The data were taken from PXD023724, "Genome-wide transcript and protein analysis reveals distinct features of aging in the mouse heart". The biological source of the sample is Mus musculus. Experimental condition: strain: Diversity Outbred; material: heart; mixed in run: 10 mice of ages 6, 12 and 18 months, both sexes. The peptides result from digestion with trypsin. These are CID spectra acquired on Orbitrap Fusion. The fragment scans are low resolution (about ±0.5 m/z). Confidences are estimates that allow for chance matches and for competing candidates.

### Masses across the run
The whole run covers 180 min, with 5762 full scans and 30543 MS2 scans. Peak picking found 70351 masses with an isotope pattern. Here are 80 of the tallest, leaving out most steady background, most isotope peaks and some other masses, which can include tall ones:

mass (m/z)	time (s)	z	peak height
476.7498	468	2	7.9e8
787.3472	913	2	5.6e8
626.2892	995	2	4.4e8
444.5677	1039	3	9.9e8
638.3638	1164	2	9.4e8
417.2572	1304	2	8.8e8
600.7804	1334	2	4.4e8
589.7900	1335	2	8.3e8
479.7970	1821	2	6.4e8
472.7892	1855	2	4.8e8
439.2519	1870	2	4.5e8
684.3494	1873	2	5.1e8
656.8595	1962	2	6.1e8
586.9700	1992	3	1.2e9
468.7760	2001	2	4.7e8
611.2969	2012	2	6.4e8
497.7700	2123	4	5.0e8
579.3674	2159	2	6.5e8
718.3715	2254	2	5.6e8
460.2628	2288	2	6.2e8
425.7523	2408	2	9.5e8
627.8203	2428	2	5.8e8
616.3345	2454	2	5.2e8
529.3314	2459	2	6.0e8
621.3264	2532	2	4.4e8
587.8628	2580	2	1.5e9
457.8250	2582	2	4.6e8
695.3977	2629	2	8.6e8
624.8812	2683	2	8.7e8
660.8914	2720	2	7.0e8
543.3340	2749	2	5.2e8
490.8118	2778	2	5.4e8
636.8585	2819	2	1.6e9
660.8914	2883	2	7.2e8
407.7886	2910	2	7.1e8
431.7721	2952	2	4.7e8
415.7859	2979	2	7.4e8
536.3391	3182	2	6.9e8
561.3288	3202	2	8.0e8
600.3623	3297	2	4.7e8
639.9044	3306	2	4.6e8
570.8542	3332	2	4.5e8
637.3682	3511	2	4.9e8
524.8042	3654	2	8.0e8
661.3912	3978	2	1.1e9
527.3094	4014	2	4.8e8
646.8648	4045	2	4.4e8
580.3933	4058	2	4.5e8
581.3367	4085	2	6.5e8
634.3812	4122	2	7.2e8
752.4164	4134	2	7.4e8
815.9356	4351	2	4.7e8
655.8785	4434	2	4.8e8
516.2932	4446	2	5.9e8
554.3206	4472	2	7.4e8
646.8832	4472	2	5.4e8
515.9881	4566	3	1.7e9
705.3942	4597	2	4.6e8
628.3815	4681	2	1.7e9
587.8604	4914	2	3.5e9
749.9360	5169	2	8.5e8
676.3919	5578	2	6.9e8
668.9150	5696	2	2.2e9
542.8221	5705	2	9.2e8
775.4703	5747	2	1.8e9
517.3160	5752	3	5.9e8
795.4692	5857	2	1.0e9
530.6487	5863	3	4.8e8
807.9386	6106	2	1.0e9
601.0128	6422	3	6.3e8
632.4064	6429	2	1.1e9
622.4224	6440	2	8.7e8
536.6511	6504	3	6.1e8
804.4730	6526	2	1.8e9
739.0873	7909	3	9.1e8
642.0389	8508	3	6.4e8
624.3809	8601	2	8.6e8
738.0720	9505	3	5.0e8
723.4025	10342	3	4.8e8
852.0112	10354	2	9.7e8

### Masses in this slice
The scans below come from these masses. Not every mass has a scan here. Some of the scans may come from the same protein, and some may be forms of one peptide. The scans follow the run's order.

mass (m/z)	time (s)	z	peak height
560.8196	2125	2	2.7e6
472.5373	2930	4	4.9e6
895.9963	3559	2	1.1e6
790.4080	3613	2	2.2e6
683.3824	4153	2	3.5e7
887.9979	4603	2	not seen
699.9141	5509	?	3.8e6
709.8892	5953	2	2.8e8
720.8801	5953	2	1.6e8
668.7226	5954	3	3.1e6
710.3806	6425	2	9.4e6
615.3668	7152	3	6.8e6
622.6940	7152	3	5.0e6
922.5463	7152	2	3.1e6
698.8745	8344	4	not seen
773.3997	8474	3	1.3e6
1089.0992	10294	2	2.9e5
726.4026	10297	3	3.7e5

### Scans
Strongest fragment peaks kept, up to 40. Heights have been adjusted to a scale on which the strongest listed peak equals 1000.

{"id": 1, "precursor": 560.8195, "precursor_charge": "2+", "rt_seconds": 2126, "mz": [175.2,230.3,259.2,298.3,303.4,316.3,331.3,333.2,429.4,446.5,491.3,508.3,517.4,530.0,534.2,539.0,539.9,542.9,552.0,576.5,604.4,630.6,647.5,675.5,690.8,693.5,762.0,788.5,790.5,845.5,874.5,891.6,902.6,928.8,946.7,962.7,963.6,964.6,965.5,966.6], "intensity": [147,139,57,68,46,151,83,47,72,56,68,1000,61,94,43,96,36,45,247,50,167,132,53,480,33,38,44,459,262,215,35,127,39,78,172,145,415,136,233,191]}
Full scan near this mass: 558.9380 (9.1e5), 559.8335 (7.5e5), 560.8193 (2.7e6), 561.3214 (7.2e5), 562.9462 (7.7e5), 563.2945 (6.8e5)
Peak annotations: 175.2 = y1; 303.4 = a1; 331.3 = b1; 333.2 = y3; 429.4 = y4-NH3; 446.5 = y4; 491.3 = b2; 517.4 = y5; 552.0 = precursor-H2O^2; 576.5 = a3; 604.4 = b3; 630.6 = y6; 647.5 = a4; 675.5 = b4; 788.5 = b5; 790.5 = y7; 845.5 = b6; 946.7 = b7
Candidate peptides:
- [+229.1629]-TC[+57.0215]LALGTR | 0.99

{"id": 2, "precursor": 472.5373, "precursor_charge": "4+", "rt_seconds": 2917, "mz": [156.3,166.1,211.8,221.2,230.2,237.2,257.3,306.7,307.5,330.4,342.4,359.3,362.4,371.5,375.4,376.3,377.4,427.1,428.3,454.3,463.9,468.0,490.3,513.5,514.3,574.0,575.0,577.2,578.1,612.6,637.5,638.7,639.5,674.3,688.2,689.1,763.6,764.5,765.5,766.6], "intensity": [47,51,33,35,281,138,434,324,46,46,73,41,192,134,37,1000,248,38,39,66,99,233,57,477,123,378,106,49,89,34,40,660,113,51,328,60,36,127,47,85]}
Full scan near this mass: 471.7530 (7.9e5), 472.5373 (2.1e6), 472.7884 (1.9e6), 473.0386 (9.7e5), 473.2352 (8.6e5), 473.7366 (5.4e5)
Peak annotations: 257.3 = y2^2; 306.7 = y3^2; 359.3 = y1-NH3; 371.5 = y4^2; 376.3 = y1; 468.0 = b4^2; 490.3 = b2; 513.5 = y2; 514.3 = y2 isotope; 574.0 = b6^2; 612.6 = y3; 638.7 = b7^2; 688.2 = b8^2
Candidate peptides:
- [+229.1629]-FISK[+229.1629]PN[+0.9840]EVHK[+229.1629] | 0.95

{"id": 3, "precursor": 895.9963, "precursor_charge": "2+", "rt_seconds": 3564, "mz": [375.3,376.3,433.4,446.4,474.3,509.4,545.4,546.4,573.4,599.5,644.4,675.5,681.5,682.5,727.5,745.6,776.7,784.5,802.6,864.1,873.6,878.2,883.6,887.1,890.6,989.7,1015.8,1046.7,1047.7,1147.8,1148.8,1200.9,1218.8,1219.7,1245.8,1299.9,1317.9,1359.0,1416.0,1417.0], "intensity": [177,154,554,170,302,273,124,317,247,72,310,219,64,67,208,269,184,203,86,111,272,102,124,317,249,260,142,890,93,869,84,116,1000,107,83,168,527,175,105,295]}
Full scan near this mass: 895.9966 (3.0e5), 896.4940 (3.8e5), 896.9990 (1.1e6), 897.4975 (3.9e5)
Peak annotations: 375.3 = b4; 433.4 = y2; 446.4 = a5; 474.3 = b5; 545.4 = a6; 546.4 = y3; 573.4 = b6; 644.4 = b7; 675.5 = y4; 727.5 = b8-H2O; 745.6 = b8; 776.7 = y5; 784.5 = b9-H2O; 802.6 = b9; 873.6 = y6-NH3 or a10; 883.6 = b10-H2O; 887.1 = precursor-H2O^2; 890.6 = y6; 989.7 = y7; 1015.8 = b11; 1046.7 = y8; 1047.7 = y8 isotope; 1147.8 = y9; 1148.8 = y9 isotope; 1200.9 = y10-H2O; 1218.8 = y10; 1219.7 = y10 isotope; 1245.8 = b13; 1299.9 = y11-H2O; 1317.9 = y11; 1416.0 = b15; 1417.0 = y12
Candidate peptides:
- AM[+15.9949]GVVVATGVNTEIGK[+229.1629] | 0.99

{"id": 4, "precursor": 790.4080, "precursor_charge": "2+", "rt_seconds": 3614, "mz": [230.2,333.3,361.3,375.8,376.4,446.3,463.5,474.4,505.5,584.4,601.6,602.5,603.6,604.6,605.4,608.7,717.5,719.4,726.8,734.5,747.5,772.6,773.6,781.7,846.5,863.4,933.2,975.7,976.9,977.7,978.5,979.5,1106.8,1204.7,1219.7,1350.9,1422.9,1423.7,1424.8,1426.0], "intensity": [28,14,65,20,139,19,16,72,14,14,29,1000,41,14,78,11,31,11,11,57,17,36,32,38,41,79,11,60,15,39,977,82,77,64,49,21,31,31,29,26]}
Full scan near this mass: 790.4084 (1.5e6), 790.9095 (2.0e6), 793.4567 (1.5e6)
Peak annotations: 361.3 = b1; 376.4 = y1; 474.4 = b2; 584.4 = y3-H2O; 602.5 = y3; 603.6 = y3 isotope; 605.4 = b3; 717.5 = y4; 734.5 = b4; 781.7 = precursor-H2O^2; 846.5 = y5; 863.4 = b5; 975.7 = y6; 978.5 = b6; 979.5 = b6 isotope; 1106.8 = y7; 1204.7 = b8; 1219.7 = y8
Candidate peptides:
- [+229.1629]-MLMEEDPEK[+229.1629] | 0.99

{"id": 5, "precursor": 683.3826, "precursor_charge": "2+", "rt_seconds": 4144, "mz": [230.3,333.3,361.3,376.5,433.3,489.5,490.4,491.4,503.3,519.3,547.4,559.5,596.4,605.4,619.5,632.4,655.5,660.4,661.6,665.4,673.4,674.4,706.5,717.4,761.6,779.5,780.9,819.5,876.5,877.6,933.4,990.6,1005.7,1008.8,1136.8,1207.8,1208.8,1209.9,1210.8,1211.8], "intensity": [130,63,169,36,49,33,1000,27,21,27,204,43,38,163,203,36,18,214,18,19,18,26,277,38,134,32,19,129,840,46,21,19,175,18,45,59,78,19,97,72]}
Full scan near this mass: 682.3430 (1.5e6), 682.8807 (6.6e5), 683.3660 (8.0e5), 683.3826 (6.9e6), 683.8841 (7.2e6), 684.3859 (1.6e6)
Peak annotations: 376.5 = y1; 490.4 = y2 or b2; 559.5 = a3; 619.5 = y3; 674.4 = precursor-H2O^2; 779.5 = y4; 876.5 = y5; 877.6 = y5 isotope; 990.6 = b6
Candidate peptides:
- [+229.1629]-FLPC[+57.0215]ENK[+229.1629] | 0.70

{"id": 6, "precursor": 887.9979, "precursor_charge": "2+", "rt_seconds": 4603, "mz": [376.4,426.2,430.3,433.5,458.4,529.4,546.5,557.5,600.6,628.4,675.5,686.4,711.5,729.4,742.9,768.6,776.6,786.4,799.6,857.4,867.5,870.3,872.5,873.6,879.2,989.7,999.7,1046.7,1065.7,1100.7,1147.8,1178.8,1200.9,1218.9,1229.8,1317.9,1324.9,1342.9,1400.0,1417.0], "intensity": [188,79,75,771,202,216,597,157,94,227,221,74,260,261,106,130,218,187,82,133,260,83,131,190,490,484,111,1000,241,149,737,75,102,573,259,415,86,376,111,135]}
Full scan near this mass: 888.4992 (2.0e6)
Against scan 3, this peptide measures about 16.00 Da lighter. Recurring here: that scan's y4, y5, y7, y8, y9, y10, y11 and y12. Moved by the same mass: that scan's b5 to 458.4, b6 to 557.5, b7 to 628.4, b8 to 729.4, b11 to 999.7.
Peak annotations: 376.4 = y1; 430.3 = a5; 433.5 = y2; 458.4 = b5; 529.4 = a6; 546.5 = y3; 557.5 = b6; 628.4 = b7; 675.5 = y4; 711.5 = b8-H2O; 729.4 = b8; 768.6 = b9-H2O; 776.6 = y5; 867.5 = b10-H2O; 872.5 = y6-H2O; 873.6 = y6-NH3; 879.2 = precursor-H2O^2; 989.7 = y7; 999.7 = b11; 1046.7 = y8; 1100.7 = b12; 1147.8 = y9; 1200.9 = y10-H2O; 1218.9 = y10; 1229.8 = b13; 1317.9 = y11; 1324.9 = b14-H2O; 1342.9 = b14; 1400.0 = b15 or y12-NH3; 1417.0 = y12
Candidate peptides:
- AMGVVVATGVNTEIGK[+229.1629] | 0.99

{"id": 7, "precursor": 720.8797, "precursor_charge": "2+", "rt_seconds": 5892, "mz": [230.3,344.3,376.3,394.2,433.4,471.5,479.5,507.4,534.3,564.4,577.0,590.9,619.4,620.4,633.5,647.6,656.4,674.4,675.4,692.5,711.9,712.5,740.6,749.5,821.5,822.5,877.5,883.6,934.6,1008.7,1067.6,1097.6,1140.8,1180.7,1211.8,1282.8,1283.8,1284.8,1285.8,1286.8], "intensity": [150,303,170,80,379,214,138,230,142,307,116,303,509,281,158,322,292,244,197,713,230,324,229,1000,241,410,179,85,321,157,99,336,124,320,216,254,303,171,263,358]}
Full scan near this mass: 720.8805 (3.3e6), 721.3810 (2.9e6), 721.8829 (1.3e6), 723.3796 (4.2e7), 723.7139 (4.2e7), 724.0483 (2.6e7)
Peak annotations: -
Candidate peptides: unknown

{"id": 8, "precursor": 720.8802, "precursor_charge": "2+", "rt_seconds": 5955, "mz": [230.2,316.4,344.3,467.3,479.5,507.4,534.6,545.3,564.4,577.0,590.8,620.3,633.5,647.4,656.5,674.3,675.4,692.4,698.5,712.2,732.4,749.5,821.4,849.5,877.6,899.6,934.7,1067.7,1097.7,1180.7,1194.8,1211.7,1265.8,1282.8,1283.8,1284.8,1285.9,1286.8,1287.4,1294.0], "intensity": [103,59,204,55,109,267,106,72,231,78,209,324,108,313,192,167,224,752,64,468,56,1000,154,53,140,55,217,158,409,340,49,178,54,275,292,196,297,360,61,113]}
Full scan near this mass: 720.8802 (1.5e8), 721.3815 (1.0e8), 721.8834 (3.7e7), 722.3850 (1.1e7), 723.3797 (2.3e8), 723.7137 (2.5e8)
Peak annotations: -
Candidate peptides: unidentified

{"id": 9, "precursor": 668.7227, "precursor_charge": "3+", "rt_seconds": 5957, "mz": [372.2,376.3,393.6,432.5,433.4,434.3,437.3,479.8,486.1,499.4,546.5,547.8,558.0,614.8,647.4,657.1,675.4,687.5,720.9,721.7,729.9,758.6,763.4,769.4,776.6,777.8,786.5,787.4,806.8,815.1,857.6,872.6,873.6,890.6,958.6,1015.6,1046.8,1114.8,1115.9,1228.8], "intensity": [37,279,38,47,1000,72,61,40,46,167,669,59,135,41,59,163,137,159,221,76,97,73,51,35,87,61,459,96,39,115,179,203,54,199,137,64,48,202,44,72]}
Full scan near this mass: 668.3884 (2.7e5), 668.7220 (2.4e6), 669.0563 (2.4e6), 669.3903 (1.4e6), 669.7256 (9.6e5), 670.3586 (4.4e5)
Compared with scan 6, the neutral mass is about 229.17 Da heavier. Shared peaks include scan 6's y1, y2, y3, y4, y5 and y8. Shifted by that mass: scan 6's b5 to 687.5, b7 to 857.6, b8 to 958.6, b11 to 1228.8.
Peak annotations: 376.3 = y1; 432.5 = b2; 433.4 = y2; 434.3 = y2 isotope; 479.8 = b8^2; 499.4 = b9-H2O^2; 546.5 = y3; 558.0 = b10^2; 675.4 = y4; 687.5 = b5; 720.9 = b13-H2O^2; 729.9 = b13^2; 776.6 = y5; 786.5 = b14^2 or b6; 815.1 = b15^2; 857.6 = b7; 872.6 = y6-H2O; 890.6 = y6; 958.6 = b8; 1015.6 = b9; 1046.8 = y8; 1114.8 = b10; 1115.9 = b10 isotope; 1228.8 = b11
Candidate peptides:
- [+229.1629]-AMGVVVATGVNTEIGK[+229.1629] | 0.99

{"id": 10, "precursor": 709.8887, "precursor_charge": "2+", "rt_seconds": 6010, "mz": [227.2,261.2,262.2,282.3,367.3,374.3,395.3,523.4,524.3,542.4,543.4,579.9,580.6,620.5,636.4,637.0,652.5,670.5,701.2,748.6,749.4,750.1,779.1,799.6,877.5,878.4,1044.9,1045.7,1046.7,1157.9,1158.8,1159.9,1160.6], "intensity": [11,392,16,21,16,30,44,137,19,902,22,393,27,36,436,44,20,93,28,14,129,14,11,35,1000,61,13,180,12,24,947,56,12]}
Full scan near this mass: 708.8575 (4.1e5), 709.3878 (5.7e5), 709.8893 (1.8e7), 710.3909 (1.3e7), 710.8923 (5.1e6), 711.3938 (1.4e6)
Peak annotations: 261.2 = y2; 374.3 = y3; 542.4 = y5; 543.4 = y5 isotope; 620.5 = b3; 670.5 = y6; 701.2 = precursor-H2O^2; 749.4 = b4; 799.6 = y7; 877.5 = b5; 878.4 = b5 isotope; 1045.7 = b7; 1046.7 = b7 isotope; 1158.8 = b8; 1159.9 = b8 isotope
Candidate peptides:
- [+229.1629]-NYLEQPAILE | 0.99

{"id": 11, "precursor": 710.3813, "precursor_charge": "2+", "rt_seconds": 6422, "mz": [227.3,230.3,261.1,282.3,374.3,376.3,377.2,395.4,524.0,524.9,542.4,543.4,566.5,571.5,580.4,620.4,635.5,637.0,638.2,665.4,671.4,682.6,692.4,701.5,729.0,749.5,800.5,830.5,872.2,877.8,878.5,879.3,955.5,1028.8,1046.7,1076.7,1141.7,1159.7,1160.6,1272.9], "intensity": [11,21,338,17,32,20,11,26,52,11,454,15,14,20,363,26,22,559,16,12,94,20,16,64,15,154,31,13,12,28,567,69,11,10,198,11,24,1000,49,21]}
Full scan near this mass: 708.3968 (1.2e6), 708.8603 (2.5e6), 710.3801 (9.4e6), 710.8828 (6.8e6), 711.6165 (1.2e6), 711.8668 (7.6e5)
Against scan 10, the neutral mass is about 0.99 Da heavier. The peaks in common include that scan's b3, b4, y2, y3 and y5.
Peak annotations: 261.1 = y2; 374.3 = y3; 542.4 = y5; 543.4 = y5 isotope; 620.4 = b3; 671.4 = y6; 701.5 = precursor-H2O^2; 749.5 = b4; 800.5 = y7; 878.5 = b5; 1046.7 = b7; 1141.7 = b8-H2O; 1159.7 = b8; 1160.6 = b8 isotope; 1272.9 = b9
Candidate peptides:
- [+229.1629]-NYLEQ[+0.9840]PAILE | 0.99

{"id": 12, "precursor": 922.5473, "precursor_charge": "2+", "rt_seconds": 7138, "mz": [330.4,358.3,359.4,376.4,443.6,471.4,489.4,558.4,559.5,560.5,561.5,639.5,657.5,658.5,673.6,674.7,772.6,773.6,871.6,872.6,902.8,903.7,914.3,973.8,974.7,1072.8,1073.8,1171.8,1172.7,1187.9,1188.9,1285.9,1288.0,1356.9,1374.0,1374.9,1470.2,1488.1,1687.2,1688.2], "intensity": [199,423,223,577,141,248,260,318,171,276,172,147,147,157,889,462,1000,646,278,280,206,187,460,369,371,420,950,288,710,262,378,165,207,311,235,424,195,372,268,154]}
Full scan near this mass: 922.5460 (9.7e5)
Peak annotations: 330.4 = a1; 358.3 = b1; 376.4 = y1; 471.4 = b2; 489.4 = y2; 558.4 = b3; 560.5 = y3; 639.5 = b4-H2O; 657.5 = b4; 673.6 = y4; 674.7 = y4 isotope; 772.6 = b5; 773.6 = b5 isotope; 871.6 = b6; 902.8 = y6; 973.8 = y7; 1072.8 = y8; 1171.8 = b9; 1187.9 = y9; 1374.0 = y11
Candidate peptides:
- [+229.1629]-QISVDVANDLALK[+229.1629] | 0.99

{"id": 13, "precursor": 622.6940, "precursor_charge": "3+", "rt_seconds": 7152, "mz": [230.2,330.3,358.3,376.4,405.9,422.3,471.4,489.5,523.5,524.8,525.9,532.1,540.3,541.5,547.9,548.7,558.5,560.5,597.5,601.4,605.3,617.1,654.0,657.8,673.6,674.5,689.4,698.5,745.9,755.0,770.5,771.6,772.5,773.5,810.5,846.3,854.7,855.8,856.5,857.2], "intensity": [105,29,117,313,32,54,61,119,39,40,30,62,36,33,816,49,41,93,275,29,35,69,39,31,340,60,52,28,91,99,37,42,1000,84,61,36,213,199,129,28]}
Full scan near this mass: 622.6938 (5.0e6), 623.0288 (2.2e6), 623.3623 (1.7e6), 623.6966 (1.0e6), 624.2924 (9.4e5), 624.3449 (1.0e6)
Compared with scan 12, the neutral mass is about 21.98 Da heavier. The peaks in common include that scan's b1, b2, b3, b5, y1, y2, y3 and y4.
Peak annotations: 330.3 = a1; 358.3 = b1; 376.4 = y1; 405.9 = y5^2; 471.4 = b2; 489.5 = y2; 540.3 = b3-H2O; 547.9 = y8^2; 558.5 = b3; 560.5 = y3; 597.5 = b9^2; 654.0 = b10^2; 673.6 = y4; 674.5 = y4 isotope; 698.5 = y11^2; 745.9 = b12^2 or y12-H2O^2; 755.0 = y12^2; 772.5 = b5; 773.5 = b5 isotope; 810.5 = y5
Candidate peptides:
- [+229.1629]-QISVDVANDLALK[+229.1629] with a sodium ion in place of a proton (+21.982 Da); the site is not settled | 0.90

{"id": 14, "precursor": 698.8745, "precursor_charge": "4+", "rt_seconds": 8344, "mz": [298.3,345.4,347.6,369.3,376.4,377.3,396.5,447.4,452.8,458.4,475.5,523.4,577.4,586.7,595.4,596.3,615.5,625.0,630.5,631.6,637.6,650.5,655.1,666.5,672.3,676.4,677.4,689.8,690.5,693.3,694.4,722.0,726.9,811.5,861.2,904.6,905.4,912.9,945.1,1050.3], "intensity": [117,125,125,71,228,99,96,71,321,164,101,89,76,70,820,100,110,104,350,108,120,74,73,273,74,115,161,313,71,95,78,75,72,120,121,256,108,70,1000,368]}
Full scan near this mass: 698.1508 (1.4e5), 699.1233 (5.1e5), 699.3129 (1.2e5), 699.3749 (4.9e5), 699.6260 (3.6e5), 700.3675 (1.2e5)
Peak annotations: -
Candidate peptides: unidentified

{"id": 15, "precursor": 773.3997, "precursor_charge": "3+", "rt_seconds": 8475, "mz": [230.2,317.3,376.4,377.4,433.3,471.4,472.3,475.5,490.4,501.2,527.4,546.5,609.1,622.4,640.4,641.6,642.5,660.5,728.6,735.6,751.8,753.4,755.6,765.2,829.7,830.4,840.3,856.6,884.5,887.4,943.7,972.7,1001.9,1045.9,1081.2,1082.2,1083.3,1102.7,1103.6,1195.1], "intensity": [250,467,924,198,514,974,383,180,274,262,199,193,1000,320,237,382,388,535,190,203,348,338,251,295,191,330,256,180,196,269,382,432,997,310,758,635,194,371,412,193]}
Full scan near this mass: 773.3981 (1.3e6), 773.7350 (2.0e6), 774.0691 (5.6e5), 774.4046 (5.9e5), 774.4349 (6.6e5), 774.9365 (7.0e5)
Peak annotations: 317.3 = b1; 376.4 = y1; 377.4 = y1 isotope; 475.5 = y2; 527.4 = b3; 546.5 = y3; 609.1 = y8^2; 640.4 = b4; 642.5 = y4-H2O; 660.5 = y4; 735.6 = b5-H2O; 753.4 = b5; 840.3 = y12^2; 887.4 = b13^2 or y13-H2O^2; 1001.9 = y15^2; 1102.7 = b8
Candidate peptides:
- [+229.1629]-SPLIIFSDC[+57.0215]NMENAVK[+229.1629] and a sodium ion in place of a proton (+21.982 Da), position not fixed by the fragments | 0.90

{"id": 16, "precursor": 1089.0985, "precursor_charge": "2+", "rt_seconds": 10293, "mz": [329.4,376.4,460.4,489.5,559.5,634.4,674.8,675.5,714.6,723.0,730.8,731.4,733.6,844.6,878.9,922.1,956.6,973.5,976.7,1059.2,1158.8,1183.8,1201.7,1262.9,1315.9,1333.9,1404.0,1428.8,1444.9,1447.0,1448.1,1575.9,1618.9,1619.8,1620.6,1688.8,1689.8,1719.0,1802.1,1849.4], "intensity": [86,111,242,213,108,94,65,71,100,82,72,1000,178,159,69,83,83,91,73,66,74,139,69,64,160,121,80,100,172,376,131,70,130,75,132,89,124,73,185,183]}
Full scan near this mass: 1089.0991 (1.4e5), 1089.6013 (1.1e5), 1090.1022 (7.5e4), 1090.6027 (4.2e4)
Peak annotations: 329.4 = b1; 376.4 = y1; 460.4 = b2; 489.5 = y2; 559.5 = b3; 731.4 = b5; 733.6 = y4; 844.6 = b6; 973.5 = b7; 976.7 = y6; 1183.8 = b9-H2O; 1201.7 = b9; 1315.9 = b10; 1333.9 = y9; 1444.9 = b11; 1447.0 = y10; 1448.1 = y10 isotope; 1575.9 = b12; 1618.9 = y12; 1619.8 = y12 isotope; 1688.8 = b13; 1802.1 = b14; 1849.4 = y14
Candidate peptides:
- [+229.1629]-VMVGDLEDINEMIIK[+229.1629] | 0.99

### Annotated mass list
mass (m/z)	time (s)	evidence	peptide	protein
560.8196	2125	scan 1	[+229.1629]-TC[+57.0215]LALGTR	Atp2a2 (or a close relative)
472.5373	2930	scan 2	[+229.1629]-FISK[+229.1629]PN[+0.9840]EVHK[+229.1629]	Ighm
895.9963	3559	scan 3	AM[+15.9949]GVVVATGVNTEIGK[+229.1629]	Atp2a2
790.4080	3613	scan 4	[+229.1629]-MLMEEDPEK[+229.1629]	Coq7
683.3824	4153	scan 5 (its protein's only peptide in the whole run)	[+229.1629]-FLPC[+57.0215]ENK[+229.1629] (uncertain)	Il10, if the peptide is right (rests on one peptide)
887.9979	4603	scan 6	AMGVVVATGVNTEIGK[+229.1629]	Atp2a2
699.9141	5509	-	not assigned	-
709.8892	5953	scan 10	[+229.1629]-NYLEQPAILE	a variant or close relative of Atp2a2
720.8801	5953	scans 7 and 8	not assigned	-
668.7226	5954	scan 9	[+229.1629]-AMGVVVATGVNTEIGK[+229.1629]	Atp2a2
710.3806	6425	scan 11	[+229.1629]-NYLEQ[+0.9840]PAILE	a variant or close relative of Atp2a2
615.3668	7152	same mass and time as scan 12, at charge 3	[+229.1629]-QISVDVANDLALK[+229.1629]	Dmd
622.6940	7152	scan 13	[+229.1629]-QISVDVANDLALK[+229.1629] with a sodium ion in place of a proton (+21.982 Da); the site is not settled	Dmd
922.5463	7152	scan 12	[+229.1629]-QISVDVANDLALK[+229.1629]	Dmd
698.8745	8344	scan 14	not assigned	-
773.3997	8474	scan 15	[+229.1629]-SPLIIFSDC[+57.0215]NMENAVK[+229.1629], carrying a sodium ion in place of a proton (+21.982 Da) at an undetermined site	Aldh9a1
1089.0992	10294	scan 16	[+229.1629]-VMVGDLEDINEMIIK[+229.1629]	Dmd
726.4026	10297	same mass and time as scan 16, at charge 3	[+229.1629]-VMVGDLEDINEMIIK[+229.1629]	Dmd

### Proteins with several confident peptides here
- Scans 1, 3, 6, 9, 10 and 11: 3 peptides of Sarcoplasmic/endoplasmic reticulum calcium ATPase 2 (Atp2a2, O55143) or of its close relatives.
- Scans 12, 13 and 16: 2 peptides of Dystrophin (Dmd, P11531). These scans cover residues 2491-2505 and 2627-2639 of its 3678 residues.